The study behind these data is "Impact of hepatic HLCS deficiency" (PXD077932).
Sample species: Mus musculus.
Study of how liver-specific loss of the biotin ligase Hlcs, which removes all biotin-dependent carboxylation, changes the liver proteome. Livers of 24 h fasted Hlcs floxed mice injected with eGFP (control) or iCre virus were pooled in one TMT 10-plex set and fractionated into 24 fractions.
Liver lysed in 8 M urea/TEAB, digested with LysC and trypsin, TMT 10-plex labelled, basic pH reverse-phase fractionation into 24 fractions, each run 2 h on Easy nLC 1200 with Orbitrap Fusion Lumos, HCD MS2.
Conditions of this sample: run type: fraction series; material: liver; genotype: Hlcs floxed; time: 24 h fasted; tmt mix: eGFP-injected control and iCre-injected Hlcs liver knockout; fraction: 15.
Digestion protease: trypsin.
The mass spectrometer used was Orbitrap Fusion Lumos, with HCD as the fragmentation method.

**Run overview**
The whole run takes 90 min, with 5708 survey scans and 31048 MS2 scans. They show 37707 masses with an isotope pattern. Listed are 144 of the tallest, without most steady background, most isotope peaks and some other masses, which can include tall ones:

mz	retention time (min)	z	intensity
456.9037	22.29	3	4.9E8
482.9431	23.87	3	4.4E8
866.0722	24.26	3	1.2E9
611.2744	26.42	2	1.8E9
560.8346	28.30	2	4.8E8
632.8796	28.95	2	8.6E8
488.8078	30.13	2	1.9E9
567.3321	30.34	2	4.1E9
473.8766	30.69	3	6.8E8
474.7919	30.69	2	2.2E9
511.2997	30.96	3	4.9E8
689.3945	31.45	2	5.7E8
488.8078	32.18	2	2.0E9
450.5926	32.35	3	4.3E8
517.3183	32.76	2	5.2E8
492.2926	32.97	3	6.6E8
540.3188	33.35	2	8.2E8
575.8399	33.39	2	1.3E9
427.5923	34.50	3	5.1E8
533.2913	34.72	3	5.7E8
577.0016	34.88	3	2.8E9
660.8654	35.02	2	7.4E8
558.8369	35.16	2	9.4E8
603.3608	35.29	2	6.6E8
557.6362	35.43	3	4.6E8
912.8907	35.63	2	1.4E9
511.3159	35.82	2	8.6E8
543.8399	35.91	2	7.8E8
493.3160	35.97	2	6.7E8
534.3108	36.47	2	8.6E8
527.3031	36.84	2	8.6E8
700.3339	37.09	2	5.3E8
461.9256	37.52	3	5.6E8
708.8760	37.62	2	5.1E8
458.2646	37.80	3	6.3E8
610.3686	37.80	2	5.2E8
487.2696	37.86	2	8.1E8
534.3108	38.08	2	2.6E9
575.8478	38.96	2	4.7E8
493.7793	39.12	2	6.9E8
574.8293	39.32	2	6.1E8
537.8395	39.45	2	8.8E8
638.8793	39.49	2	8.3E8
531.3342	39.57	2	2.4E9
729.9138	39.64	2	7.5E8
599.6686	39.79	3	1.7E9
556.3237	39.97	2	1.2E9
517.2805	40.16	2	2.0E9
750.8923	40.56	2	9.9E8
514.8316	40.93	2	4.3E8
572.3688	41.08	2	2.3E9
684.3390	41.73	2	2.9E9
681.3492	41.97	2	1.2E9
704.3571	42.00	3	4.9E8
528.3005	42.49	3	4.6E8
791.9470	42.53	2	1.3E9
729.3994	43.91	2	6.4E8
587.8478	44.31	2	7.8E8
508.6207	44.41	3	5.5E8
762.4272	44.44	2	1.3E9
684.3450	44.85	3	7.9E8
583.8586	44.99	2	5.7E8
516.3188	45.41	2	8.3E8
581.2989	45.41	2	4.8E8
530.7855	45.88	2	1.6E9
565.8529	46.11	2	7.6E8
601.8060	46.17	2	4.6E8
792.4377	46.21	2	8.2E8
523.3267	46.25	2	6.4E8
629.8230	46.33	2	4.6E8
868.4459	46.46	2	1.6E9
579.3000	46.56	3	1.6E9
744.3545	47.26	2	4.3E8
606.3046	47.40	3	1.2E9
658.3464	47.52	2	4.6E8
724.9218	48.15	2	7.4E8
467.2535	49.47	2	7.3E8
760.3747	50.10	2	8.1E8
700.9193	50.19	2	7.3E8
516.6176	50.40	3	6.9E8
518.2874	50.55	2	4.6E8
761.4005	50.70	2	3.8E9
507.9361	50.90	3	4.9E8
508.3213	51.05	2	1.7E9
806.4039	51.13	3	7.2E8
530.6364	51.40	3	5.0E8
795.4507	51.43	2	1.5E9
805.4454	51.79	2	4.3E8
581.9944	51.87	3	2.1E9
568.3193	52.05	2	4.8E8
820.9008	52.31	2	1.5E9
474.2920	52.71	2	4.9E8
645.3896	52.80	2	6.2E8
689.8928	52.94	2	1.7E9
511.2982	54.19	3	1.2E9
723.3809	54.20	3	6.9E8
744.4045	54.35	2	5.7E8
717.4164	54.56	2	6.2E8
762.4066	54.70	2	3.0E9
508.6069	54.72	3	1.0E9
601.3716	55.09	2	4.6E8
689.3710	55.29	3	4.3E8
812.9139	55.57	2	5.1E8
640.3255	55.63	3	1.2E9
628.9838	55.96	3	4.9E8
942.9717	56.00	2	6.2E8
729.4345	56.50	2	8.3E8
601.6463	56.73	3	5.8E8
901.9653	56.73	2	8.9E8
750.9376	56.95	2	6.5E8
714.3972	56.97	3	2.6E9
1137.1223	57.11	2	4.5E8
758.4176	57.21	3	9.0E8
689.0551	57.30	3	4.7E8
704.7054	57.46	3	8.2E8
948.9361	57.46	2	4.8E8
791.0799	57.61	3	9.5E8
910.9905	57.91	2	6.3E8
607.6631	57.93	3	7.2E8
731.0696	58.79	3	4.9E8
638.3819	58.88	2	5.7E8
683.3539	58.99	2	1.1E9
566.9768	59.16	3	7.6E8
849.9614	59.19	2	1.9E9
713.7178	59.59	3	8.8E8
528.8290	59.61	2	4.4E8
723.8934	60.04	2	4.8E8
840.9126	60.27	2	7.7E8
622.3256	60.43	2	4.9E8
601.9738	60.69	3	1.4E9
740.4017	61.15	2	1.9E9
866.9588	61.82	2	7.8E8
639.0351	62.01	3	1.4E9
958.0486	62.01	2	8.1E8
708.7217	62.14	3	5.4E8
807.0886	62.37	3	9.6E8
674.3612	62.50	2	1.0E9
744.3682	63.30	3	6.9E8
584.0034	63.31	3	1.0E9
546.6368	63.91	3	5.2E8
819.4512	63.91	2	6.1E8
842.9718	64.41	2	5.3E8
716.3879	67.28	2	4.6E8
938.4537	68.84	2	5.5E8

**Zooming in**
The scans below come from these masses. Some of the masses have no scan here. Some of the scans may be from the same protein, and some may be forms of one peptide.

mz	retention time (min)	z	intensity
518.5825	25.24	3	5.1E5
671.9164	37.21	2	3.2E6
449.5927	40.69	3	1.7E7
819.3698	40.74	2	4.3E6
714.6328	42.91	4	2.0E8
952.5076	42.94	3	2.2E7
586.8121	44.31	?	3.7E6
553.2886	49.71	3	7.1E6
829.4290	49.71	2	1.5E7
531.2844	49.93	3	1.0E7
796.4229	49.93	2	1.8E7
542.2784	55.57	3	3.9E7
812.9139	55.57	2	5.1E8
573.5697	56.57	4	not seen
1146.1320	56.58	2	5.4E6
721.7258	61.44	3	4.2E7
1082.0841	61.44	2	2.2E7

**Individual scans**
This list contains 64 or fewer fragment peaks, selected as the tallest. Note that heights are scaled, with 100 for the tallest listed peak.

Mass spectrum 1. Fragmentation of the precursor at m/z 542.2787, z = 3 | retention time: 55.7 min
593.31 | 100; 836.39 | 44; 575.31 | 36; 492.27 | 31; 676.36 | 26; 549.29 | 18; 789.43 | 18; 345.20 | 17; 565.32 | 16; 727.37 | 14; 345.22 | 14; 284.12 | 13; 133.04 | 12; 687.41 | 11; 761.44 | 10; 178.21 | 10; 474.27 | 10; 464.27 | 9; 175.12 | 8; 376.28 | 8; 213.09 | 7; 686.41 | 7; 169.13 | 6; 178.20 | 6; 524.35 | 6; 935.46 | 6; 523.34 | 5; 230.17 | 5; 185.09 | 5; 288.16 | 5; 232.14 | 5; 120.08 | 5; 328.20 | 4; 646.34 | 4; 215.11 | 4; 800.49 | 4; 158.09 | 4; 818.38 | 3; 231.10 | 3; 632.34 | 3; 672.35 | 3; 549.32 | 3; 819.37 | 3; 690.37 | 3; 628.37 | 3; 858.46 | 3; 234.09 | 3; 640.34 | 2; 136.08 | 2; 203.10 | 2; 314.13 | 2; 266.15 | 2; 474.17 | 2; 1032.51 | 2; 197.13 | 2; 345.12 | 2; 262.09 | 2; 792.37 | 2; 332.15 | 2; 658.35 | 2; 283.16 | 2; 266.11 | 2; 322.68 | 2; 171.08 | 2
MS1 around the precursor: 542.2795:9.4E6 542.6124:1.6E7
Candidates, best first:
#1 [+229.1629]-DFTPVC[+57.0215]TTELGR (99%)
Source protein: Peroxiredoxin-6 (Prdx6, O08709)
Ions assigned: b3+ (593.31) | y7+ (836.39) | b2+ (492.27) | y6+ (676.36) | b5+ (789.43) | b1+ (345.20) | a3+ (565.32) | y3+ (345.22) | imm(C(cam)) (133.04) | a5+ (761.44) | y4+ (474.27) | a2+ (464.27) | y1+ (175.12) | int(TE-H2O) (213.09) | int(PV-CO) (169.13) | y8+ (935.46) | cleaved tag (230.17) | int(TT-H2O) (185.09) | y2+ (232.14) | imm(F) (120.08) | y3-NH3+ (328.20) | y2-NH3+ (215.11) | y1-NH3+ (158.09) | y7-H2O+ (818.38) | int(TE) (231.10) | b4-H2O+ (672.35) | y7-NH3+ (819.37) | b4+ (690.37) | int(C[+57.0215]T-CO) (234.09) | int(TT) (203.10) | int(TTE-H2O) (314.13) | y9+ (1032.51) | int(PV) (197.13) | int(C[+57.0215]T) (262.09) | int(TTE) (332.15) | y6-H2O+ (658.35)

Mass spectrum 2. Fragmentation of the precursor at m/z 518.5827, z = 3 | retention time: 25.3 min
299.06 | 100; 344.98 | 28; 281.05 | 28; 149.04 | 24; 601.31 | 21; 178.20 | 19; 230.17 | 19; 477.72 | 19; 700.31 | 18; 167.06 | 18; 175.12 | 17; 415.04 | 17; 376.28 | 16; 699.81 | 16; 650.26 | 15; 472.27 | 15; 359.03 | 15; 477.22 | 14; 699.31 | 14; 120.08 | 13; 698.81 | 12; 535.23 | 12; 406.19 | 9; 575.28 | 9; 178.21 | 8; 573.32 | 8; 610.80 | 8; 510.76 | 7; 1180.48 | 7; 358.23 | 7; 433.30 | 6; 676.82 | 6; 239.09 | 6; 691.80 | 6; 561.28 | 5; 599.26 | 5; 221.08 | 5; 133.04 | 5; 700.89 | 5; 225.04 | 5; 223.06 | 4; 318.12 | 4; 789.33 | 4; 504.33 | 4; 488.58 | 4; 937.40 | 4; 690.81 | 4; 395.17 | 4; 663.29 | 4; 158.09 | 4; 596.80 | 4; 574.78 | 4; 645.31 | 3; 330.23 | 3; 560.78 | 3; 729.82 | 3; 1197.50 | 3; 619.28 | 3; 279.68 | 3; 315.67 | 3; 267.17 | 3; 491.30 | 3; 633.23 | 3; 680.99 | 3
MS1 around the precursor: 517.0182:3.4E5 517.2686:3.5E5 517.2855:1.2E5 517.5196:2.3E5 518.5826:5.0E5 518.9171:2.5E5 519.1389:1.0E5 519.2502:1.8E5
Candidates, best first:
#1 [+229.1629]-QNEFRDEAC[+57.0215]R (99%)
Source protein: Small ribosomal subunit protein mS37 (Chchd1, Q9CQA6)
Ions assigned: b3+ (601.31) | cleaved tag (230.17) | y1+ (175.12) | y5+ (650.26) | b2+ (472.27) | y7++ (477.22) | imm(F) (120.08) | y4+ (535.23) | y3+ (406.19) | a3+ (573.32) | b1+ (358.23) | imm(C(cam)) (133.04) | y2-NH3+ (318.12) | y6-NH3+ (789.33) | y6-NH3++ (395.17) | y1-NH3+ (158.09) | b7++ (574.78) | a1+ (330.23) | y5-NH3+ (633.23)

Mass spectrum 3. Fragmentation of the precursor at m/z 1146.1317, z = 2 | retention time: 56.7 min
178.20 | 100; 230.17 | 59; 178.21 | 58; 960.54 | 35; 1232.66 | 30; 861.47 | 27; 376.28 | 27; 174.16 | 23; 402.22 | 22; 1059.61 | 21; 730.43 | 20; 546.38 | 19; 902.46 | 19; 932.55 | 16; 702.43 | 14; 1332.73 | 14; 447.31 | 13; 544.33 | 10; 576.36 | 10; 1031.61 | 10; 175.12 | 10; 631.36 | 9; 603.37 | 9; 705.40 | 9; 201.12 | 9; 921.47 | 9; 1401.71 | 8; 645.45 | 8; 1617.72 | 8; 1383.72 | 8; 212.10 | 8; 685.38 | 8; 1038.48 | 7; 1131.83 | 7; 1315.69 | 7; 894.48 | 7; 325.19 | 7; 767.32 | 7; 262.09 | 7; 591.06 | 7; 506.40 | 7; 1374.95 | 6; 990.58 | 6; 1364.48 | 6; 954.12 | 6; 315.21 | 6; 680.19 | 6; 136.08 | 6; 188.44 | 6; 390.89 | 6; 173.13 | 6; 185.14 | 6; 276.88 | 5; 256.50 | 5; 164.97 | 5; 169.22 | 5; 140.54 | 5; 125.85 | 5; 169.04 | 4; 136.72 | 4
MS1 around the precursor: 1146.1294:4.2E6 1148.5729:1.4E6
Candidates, best first:
#1 K[+229.1629]GESVMVVPTLSEEEAK[+229.1629] (80%)
#2 [+229.1629]-KGESVMVVPTLSEEEAK[+229.1629] (20%)
The peaks do not settle the modification site.
Source protein: Peroxiredoxin-6 (Prdx6, O08709)
Ions assigned for the first candidate: cleaved tag (230.17) | b7+ (960.54) | y9+ (1232.66) | b6+ (861.47) | y1+ (376.28) | b8+ (1059.61) | b5+ (730.43) | a7+ (932.55) | a5+ (702.43) | y2+ (447.31) | b3+ (544.33) | y3+ (576.36) | a8+ (1031.61) | b4+ (631.36) | a4+ (603.37) | y4+ (705.40) | y6+ (921.47)

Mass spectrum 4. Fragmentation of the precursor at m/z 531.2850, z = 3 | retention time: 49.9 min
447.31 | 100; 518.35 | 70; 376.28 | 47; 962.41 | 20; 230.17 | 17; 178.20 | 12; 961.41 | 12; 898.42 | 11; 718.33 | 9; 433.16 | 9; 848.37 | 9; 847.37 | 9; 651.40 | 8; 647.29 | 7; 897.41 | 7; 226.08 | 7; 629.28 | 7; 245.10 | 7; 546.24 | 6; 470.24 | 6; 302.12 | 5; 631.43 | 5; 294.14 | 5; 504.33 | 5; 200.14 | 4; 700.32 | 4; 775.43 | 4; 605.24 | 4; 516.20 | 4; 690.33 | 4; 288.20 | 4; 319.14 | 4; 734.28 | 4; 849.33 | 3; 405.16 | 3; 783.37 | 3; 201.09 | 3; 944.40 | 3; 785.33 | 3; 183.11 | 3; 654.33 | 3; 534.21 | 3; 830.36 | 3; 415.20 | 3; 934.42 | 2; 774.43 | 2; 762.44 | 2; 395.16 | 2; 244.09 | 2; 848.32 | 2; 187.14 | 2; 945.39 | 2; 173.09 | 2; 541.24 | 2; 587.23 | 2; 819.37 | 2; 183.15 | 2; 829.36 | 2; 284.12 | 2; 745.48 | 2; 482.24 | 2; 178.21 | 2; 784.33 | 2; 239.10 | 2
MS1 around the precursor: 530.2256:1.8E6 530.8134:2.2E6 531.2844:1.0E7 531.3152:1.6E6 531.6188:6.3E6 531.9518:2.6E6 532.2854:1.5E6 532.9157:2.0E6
Candidates, best first:
#1 LPM[+15.9949]GMTAENLAAK[+229.1629] (85%)
#2 LPMGM[+15.9949]TAENLAAK[+229.1629] (10%)
The peaks do not settle the modification site.
Source protein: 3-ketoacyl-CoA thiolase, mitochondrial (Acaa2, Q8BWT1)
Ions assigned for the first candidate: y2+ (447.31) | y3+ (518.35) | y1+ (376.28) | cleaved tag (230.17) | b9+ (961.41) | b7+ (718.33) | int(PM[+15.9949]GM) (433.16) | b8+ M+1 (848.37) | b8+ (847.37) | b6+ (647.29) | b9-CH4SO+ (897.41) | int(EN-H2O) (226.08) | b6-H2O+ (629.28) | int(PM[+15.9949]) (245.10) | b5+ (546.24) | int(PM[+15.9949]G) (302.12) | y4+ (631.43) | b7-H2O+ (700.32) | int(PM[+15.9949]GMTA) (605.24) | a7+ (690.33) | b8-CH4SO+ (783.37) | int(AE) (201.09) | b7-CH4SO+ (654.33) | int(PM[+15.9949]GMT) (534.21) | b4+ (415.20) | int(EN) (244.09) | int(TA) (173.09) | a8+ (819.37) | a2+ (183.15) | b8-H2O+ (829.36) | y5+ (745.48) | b5-CH4SO+ (482.24)

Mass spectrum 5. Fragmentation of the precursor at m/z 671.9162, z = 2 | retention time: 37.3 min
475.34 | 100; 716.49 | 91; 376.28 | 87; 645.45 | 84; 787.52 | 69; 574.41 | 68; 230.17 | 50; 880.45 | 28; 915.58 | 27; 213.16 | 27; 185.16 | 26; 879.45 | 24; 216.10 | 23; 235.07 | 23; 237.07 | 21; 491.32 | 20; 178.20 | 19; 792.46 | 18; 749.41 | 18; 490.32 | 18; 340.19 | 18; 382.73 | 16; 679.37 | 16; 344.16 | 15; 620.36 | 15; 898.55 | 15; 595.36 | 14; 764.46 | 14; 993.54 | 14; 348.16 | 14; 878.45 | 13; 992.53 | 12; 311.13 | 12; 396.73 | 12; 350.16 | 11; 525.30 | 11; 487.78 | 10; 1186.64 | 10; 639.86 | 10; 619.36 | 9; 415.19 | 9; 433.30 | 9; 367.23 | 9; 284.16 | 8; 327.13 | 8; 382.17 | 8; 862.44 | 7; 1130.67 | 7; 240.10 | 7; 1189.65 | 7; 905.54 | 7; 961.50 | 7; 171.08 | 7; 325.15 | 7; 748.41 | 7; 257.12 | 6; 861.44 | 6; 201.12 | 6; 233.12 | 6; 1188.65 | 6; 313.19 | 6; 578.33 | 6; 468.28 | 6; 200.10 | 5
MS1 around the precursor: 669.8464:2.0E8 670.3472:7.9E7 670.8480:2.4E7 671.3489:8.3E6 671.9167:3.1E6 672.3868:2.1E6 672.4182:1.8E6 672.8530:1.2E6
Candidates, best first:
#1 VLSQQAAAVVK[+229.1629] (99%)
Source protein: Adenylosuccinate lyase (Adsl, P54822)
Ions assigned: y2+ (475.34) | y5+ (716.49) | y1+ (376.28) | y4+ (645.45) | y6+ (787.52) | y3+ (574.41) | cleaved tag (230.17) | y7+ (915.58) | b2+ (213.16) | a2+ (185.16) | int(SQ) (216.10) | int(SQQ) (344.16) | y7-NH3+ (898.55) | int(SQQA) (415.19) | y9+ (1130.67) | int(QQ) (257.12) | int(LS) (201.12) | int(AAAV) (313.19) | int(QA) (200.10)

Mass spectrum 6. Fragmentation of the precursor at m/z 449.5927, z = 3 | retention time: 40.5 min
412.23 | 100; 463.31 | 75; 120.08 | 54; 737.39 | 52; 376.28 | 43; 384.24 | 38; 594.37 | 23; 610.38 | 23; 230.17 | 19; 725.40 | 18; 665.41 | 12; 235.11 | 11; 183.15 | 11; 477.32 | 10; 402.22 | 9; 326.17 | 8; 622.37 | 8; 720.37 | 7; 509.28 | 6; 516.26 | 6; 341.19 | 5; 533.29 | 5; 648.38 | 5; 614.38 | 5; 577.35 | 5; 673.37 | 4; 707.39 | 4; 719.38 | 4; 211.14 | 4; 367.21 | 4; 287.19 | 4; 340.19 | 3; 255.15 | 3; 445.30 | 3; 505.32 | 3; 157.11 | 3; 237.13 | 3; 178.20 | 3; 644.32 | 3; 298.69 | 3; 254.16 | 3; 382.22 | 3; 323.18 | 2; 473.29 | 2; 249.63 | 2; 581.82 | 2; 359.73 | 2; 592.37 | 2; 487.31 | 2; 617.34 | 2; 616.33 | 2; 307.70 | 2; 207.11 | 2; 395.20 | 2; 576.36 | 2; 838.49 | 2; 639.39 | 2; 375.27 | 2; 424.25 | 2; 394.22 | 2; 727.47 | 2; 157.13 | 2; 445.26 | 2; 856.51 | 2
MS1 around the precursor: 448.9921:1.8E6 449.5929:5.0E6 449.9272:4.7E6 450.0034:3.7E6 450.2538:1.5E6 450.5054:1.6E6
Candidates, best first:
#1 RPSAPIDFSK[+229.1629] (99%)
Source protein: LRP chaperone MESD (Mesd, Q9ERE7)
Ions assigned: b4+ (412.23) | y2+ (463.31) | imm(F) (120.08) | b7+ (737.39) | y1+ (376.28) | a4+ (384.24) | a6+ (594.37) | y3+ (610.38) | cleaved tag (230.17) | y4+ (725.40) | int(FS) (235.11) | int(PI-CO) (183.15) | int(PID) (326.17) | b6+ (622.37) | b7-NH3+ (720.37) | b5+ (509.28) | b3+ (341.19) | y4-H2O+ (707.39) | b7-H2O+ (719.38) | int(PI) (211.14) | b5++ (255.15) | y2-H2O+ (445.30) | b2-NH3+ (237.13) | b2+ (254.16) | b3-H2O+ (323.18) | y3-H2O+ (592.37) | int(FS-CO) (207.11) | b4-NH3+ (395.20) | y5+ (838.49) | b4-H2O+ (394.22)

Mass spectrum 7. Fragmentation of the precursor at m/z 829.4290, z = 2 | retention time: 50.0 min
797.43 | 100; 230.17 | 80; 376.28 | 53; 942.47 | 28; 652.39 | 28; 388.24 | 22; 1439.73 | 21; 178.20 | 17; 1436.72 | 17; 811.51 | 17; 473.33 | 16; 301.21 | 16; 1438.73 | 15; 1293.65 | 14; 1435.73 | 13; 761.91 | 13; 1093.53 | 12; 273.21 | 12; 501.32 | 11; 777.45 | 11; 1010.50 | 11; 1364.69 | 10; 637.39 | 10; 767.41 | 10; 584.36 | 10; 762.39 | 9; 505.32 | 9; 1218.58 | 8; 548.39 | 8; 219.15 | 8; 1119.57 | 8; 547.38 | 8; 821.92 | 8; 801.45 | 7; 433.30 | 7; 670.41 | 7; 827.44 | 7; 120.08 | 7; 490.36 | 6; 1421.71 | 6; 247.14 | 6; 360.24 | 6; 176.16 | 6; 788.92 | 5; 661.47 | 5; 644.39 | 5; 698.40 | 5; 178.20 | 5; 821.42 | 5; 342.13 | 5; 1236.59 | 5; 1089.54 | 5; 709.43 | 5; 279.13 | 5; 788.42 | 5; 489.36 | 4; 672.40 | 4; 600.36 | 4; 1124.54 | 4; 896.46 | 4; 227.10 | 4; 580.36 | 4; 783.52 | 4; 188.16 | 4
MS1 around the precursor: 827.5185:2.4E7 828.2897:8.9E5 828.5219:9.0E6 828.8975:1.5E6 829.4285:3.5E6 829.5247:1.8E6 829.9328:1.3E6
Candidates, best first:
#1 [+229.1629]-ASLM[+15.9949]NEDFEK[+229.1629] (99%)
Source protein: Protein kinase C and casein kinase substrate in neurons protein 2 (Pacsin2, Q9WVE8)
Ions assigned: prec-CH4SO++ (797.43) | cleaved tag (230.17) | y1+ (376.28) | b7-CH4SO+ (942.47) | y3+ (652.39) | b2+ (388.24) | a3+ (473.33) | b1+ (301.21) | y9-CH4SO+ (1293.65) | y7-CH4SO+ (1093.53) | a1+ (273.21) | b3+ (501.32) | y6+ (1010.50) | y4+ (767.41) | b4-CH4SO+ (584.36) | y2+ (505.32) | b9-CH4SO+ (1218.58) | b6-CH4SO+ (827.44) | imm(F) (120.08) | a2+ (360.24) | b5-CH4SO+ (698.40) | b8-CH4SO+ (1089.54) | y5+ (896.46)

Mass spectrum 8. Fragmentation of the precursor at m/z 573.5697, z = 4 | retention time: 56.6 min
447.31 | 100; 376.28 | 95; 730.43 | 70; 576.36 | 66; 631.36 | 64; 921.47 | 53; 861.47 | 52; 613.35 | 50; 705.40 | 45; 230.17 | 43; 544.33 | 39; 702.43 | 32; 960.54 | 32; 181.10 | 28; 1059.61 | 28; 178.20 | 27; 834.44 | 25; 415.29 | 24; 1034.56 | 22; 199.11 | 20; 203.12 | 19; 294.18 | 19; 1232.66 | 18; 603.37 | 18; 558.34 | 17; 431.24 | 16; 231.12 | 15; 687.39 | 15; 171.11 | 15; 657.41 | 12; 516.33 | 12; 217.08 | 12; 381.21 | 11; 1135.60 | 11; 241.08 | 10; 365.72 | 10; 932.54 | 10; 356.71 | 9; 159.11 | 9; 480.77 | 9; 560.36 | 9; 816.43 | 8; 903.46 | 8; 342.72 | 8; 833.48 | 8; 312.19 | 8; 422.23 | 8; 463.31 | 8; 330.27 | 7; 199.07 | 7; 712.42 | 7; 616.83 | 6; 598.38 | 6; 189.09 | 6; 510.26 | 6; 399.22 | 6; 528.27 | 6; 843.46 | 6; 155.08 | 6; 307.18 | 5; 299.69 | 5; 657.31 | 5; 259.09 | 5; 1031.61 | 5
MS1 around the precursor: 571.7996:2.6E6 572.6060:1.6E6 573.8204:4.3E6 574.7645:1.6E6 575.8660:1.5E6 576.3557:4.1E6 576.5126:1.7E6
Candidates, best first:
#1 K[+229.1629]GESVMVVPTLSEEEAK[+229.1629] (90%)
#2 [+229.1629]-KGESVMVVPTLSEEEAK[+229.1629] (5%)
The peaks do not settle the modification site.
Source protein: Peroxiredoxin-6 (Prdx6, O08709)
Ions assigned for the first candidate: y2+ (447.31) | y1+ (376.28) | b5+ (730.43) | y3+ (576.36) | b4+ (631.36) | y6+ (921.47) | b6+ (861.47) | b4-H2O+ (613.35) | y4+ (705.40) | cleaved tag (230.17) | b3+ (544.33) | a5+ (702.43) | b7+ (960.54) | int(PT-H2O) (181.10) | b8+ (1059.61) | y5+ (834.44) | b2+ (415.29) | y7+ (1034.56) | int(PT) (199.11) | int(VM-CO) (203.12) | int(PTL-H2O) (294.18) | y9+ (1232.66) | a4+ (603.37) | y3-H2O+ (558.34) | b6++ (431.24) | int(VM) (231.12) | y4-H2O+ (687.39) | int(PT-CO) (171.11) | a3+ (516.33) | int(ES) (217.08) | y8+ (1135.60) | int(EE-H2O) (241.08) | b5++ (365.72) | a7+ (932.54) | b5-H2O++ (356.71) | b7++ (480.77) | y5-H2O+ (816.43) | y6-H2O+ (903.46) | a6+ (833.48) | int(PTL) (312.19) | b6-H2O++ (422.23) | a1+ (330.27) | int(ES-H2O) (199.07) | b5-H2O+ (712.42) | y9++ (616.83) | int(ES-CO) (189.09) | int(PTLS) (399.22) | int(PTLSE) (528.27) | b6-H2O+ (843.46) | b4-H2O++ (307.18) | int(PTLSEE) (657.31) | int(EE) (259.09) | a8+ (1031.61)

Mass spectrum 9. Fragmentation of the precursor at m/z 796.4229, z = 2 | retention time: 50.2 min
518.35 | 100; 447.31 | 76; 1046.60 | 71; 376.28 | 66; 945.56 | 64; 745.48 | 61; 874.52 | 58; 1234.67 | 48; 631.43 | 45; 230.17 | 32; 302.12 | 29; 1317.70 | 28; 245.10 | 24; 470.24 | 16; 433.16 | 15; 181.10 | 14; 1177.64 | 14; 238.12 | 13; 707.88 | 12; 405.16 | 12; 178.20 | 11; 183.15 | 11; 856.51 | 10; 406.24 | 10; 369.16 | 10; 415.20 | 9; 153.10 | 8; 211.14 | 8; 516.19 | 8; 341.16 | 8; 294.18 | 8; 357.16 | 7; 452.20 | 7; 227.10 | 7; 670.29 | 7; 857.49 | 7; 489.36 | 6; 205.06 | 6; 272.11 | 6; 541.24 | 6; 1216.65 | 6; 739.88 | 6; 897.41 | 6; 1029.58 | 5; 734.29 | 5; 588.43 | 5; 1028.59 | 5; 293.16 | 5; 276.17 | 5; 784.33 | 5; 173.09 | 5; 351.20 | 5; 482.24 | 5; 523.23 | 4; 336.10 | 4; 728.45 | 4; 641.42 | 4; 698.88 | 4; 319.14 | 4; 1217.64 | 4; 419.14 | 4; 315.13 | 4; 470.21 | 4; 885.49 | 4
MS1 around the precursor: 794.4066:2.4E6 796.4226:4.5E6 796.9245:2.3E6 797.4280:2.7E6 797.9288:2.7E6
Same neutral mass as scan 4, in a different charge state and at about the same time. Recurring here: that scan's b4+, y1+, y2+, y3+, y4+ and y5+.
Candidates, best first:
#1 LPM[+15.9949]GMTAENLAAK[+229.1629] (99%)
Source protein: 3-ketoacyl-CoA thiolase, mitochondrial (Acaa2, Q8BWT1)
Ions assigned: y3+ (518.35) | y2+ (447.31) | y8+ (1046.60) | y1+ (376.28) | y7+ (945.56) | y5+ (745.48) | y6+ (874.52) | y10+ (1234.67) | y4+ (631.43) | cleaved tag (230.17) | int(PM[+15.9949]G) (302.12) | y11-CH4SO+ (1317.70) | int(PM[+15.9949]) (245.10) | int(PM[+15.9949]GM) (433.16) | y9+ (1177.64) | y12-CH4SO++ (707.88) | a2+ (183.15) | y6-H2O+ (856.51) | b4+ (415.20) | b2+ (211.14) | b3-CH4SO+ (294.18) | y6-NH3+ (857.49) | int(M[+15.9949]G) (205.06) | y10-H2O+ (1216.65) | y12++ (739.88) | b9-CH4SO+ (897.41) | y8-NH3+ (1029.58) | y8-H2O+ (1028.59) | int(TA) (173.09) | b4-CH4SO+ (351.20) | b5-CH4SO+ (482.24) | int(M[+15.9949]GM) (336.10) | y5-NH3+ (728.45) | y10-NH3+ (1217.64) | int(AEN) (315.13)

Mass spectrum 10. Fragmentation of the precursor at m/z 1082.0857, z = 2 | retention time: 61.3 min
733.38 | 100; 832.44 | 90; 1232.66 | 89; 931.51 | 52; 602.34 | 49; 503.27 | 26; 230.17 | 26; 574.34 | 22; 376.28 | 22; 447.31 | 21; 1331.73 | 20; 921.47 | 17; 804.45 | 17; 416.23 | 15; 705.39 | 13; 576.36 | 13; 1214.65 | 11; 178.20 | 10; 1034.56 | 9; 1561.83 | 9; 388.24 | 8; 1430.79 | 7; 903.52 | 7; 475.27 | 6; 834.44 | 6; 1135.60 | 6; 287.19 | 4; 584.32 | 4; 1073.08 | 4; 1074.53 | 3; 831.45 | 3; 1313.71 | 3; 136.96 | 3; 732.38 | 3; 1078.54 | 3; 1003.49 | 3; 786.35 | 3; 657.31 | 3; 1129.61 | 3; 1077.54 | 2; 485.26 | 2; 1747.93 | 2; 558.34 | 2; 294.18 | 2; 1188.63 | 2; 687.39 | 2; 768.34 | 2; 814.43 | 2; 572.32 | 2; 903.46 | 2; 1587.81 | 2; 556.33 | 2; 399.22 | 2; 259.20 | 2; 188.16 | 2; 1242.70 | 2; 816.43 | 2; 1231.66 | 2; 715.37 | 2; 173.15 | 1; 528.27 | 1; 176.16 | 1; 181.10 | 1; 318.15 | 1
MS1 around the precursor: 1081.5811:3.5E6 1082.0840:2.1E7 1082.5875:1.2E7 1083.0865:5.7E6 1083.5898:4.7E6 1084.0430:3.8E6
Relative to scan 8, this peptide measures about 128.09 Da lighter. Recurring here: scan 8's y2+, y3+, y4+, y5+, y6+, y7+, y8+ and y9+. Moved by the same mass: scan 8's b2+ to 287.19 (b1+ here), b3+ to 416.23 (b2+ here), b4+ to 503.27 (b3+ here), b5+ to 602.34 (b4+ here), b6+ to 733.38 (b5+ here).
Candidates, best first:
#1 [+229.1629]-GESVMVVPTLSEEEAK[+229.1629] (99%)
Source protein: Peroxiredoxin-6 (Prdx6, O08709)
Ions assigned: b5+ (733.38) | b6+ (832.44) | y9+ (1232.66) | b7+ (931.51) | b4+ (602.34) | b3+ (503.27) | cleaved tag (230.17) | a4+ (574.34) | y1+ (376.28) | y2+ (447.31) | y10+ (1331.73) | y6+ (921.47) | a6+ (804.45) | b2+ (416.23) | y4+ (705.39) | y3+ (576.36) | y9-H2O+ (1214.65) | y7+ (1034.56) | y12+ (1561.83) | a2+ (388.24) | y11+ (1430.79) | a7+ (903.52) | a3+ (475.27) | y5+ (834.44) | y8+ (1135.60) | b1+ (287.19) | b4-H2O+ (584.32) | prec-H2O++ (1073.08) | y10-H2O+ (1313.71) | int(PTLSEE) (657.31) | b9+ (1129.61) | b3-H2O+ (485.26) | y14+ (1747.93) | y3-H2O+ (558.34) | y4-H2O+ (687.39) | b6-H2O+ (814.43) | y6-H2O+ (903.46) | b13+ (1587.81) | int(PTLS) (399.22) | a1+ (259.20) | b10+ (1242.70) | y5-H2O+ (816.43) | b5-H2O+ (715.37) | int(PTLSE) (528.27) | int(SVM) (318.15)

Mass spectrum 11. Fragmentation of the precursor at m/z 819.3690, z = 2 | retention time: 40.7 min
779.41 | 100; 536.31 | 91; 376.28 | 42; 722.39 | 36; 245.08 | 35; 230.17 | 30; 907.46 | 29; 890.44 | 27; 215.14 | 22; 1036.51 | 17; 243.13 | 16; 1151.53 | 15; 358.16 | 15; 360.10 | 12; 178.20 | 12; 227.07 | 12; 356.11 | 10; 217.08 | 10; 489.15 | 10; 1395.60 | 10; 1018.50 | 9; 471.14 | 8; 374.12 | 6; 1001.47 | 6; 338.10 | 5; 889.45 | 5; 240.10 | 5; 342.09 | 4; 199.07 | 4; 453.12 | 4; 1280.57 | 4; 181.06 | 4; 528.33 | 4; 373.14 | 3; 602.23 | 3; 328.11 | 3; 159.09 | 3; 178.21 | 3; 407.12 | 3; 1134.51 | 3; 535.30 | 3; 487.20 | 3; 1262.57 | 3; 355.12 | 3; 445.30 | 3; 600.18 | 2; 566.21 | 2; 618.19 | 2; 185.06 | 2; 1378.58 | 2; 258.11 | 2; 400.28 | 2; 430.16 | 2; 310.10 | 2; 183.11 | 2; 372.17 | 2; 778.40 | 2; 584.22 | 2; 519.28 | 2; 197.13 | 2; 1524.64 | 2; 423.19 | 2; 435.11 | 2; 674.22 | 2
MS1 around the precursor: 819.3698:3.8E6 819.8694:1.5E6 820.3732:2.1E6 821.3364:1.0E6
Candidates, best first:
#1 IEDEDEQGWC[+57.0215]K[+229.1629] (99%)
Source protein: Protein kinase C and casein kinase substrate in neurons protein 2 (Pacsin2, Q9WVE8)
Ions assigned: y4+ (779.41) | y2+ (536.31) | y1+ (376.28) | y3+ (722.39) | int(ED) (245.08) | cleaved tag (230.17) | y5+ (907.46) | y5-NH3+ (890.44) | a2+ (215.14) | y6+ (1036.51) | b2+ (243.13) | y7+ (1151.53) | b3+ (358.16) | int(DED) (360.10) | int(ED-H2O) (227.07) | int(EDE-H2O) (356.11) | int(ED-CO) (217.08) | int(EDED) (489.15) | y9+ (1395.60) | y6-H2O+ (1018.50) | int(EDE) (374.12) | int(EQ-H2O) (240.10) | int(DED-H2O) (342.09) | y8+ (1280.57) | int(DEQ) (373.14) | b5+ (602.23) | imm(W) (159.09) | y7-NH3+ (1134.51) | b4+ (487.20) | y8-H2O+ (1262.57) | int(DEQ-H2O) (355.12) | y9-NH3+ (1378.58) | int(EQ) (258.11) | int(DEQG) (430.16) | int(QGW) (372.17) | b5-H2O+ (584.22) | y2-NH3+ (519.28) | y10+ (1524.64)

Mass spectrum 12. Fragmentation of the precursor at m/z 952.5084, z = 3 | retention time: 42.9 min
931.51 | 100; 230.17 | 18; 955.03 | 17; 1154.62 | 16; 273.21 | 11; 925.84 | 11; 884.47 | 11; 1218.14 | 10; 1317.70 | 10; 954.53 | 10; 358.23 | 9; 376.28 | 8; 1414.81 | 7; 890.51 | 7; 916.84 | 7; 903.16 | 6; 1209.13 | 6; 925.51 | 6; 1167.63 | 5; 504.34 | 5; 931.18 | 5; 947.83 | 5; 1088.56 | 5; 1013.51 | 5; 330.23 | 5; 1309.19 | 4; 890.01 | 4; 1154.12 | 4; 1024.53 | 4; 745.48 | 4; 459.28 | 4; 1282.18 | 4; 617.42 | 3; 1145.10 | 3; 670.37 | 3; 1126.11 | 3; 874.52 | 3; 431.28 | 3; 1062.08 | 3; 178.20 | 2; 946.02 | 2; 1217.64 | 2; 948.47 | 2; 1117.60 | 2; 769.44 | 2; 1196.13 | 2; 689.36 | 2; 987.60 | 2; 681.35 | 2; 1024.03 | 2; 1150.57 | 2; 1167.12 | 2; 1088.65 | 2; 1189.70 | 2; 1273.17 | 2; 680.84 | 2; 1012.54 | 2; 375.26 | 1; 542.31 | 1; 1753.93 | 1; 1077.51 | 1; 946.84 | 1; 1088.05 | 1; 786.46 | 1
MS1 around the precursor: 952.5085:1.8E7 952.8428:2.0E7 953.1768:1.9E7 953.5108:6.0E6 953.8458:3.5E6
Candidates, best first:
#1 [+229.1629]-QTM[+15.9949]QVDEHARPQTTLEQLQK[+229.1629] (99%)
Source protein: 3-ketoacyl-CoA thiolase, mitochondrial (Acaa2, Q8BWT1)
Ions assigned: cleaved tag (230.17) | y14++ M+1 (955.03) | b6-CH4SO+ (884.47) | y14++ (954.53) | b1+ (358.23) | y1+ (376.28) | y10+ (1414.81) | y13++ M+1 (890.51) | y2+ (504.34) | prec-CH4SO+++ (931.18) | b7-CH4SO+ (1013.51) | a1+ (330.23) | y13++ (890.01) | y4+ (745.48) | b2+ (459.28) | y3+ (617.42) | b4-CH4SO+ (670.37) | y5+ (874.52) | a2+ (431.28) | y14-NH3++ (946.02) | b6+ (948.47) | b5-CH4SO+ (769.44) | y6+ (987.60) | b8-CH4SO+ (1150.57) | y7+ (1088.65) | y8+ (1189.70) | b3-CH4SO+ (542.31) | b7+ (1077.51) | prec-NH3+++ (946.84)

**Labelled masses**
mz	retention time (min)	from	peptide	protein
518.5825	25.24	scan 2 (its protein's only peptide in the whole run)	[+229.1629]-QNEFRDEAC[+57.0215]R	Chchd1 (rests on one peptide)
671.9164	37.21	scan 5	VLSQQAAAVVK[+229.1629]	Adsl
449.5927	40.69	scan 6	RPSAPIDFSK[+229.1629]	Mesd
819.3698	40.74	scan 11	IEDEDEQGWC[+57.0215]K[+229.1629]	Pacsin2
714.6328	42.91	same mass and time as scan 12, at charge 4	[+229.1629]-QTM[+15.9949]QVDEHARPQTTLEQLQK[+229.1629]	Acaa2
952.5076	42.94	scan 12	[+229.1629]-QTM[+15.9949]QVDEHARPQTTLEQLQK[+229.1629]	Acaa2
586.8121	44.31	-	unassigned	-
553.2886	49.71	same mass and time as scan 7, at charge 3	[+229.1629]-ASLM[+15.9949]NEDFEK[+229.1629]	Pacsin2
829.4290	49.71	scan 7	[+229.1629]-ASLM[+15.9949]NEDFEK[+229.1629]	Pacsin2
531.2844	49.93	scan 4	LPM[+15.9949]GMTAENLAAK[+229.1629] (site uncertain)	Acaa2
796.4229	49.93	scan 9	LPM[+15.9949]GMTAENLAAK[+229.1629]	Acaa2
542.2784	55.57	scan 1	[+229.1629]-DFTPVC[+57.0215]TTELGR	Prdx6
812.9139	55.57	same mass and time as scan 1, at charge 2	[+229.1629]-DFTPVC[+57.0215]TTELGR	Prdx6
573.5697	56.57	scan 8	K[+229.1629]GESVMVVPTLSEEEAK[+229.1629] (site uncertain)	Prdx6
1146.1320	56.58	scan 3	K[+229.1629]GESVMVVPTLSEEEAK[+229.1629] (site uncertain)	Prdx6
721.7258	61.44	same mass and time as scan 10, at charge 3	[+229.1629]-GESVMVVPTLSEEEAK[+229.1629]	Prdx6
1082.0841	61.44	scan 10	[+229.1629]-GESVMVVPTLSEEEAK[+229.1629]	Prdx6

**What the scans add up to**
- Scans 1, 3, 8 and 10: 3 peptides of Peroxiredoxin-6 (Prdx6, O08709). These scans cover residues 42-53 and 183-199 of its 224 residues.
- Scans 4, 9 and 12: 2 peptides of 3-ketoacyl-CoA thiolase, mitochondrial (Acaa2, Q8BWT1). These scans cover residues 159-171 and 215-234 of its 397 residues.
- Scans 7 and 11: 2 peptides of Protein kinase C and casein kinase substrate in neurons protein 2 (Pacsin2, Q9WVE8). These scans cover residues 102-111 and 456-466 of its 486 residues.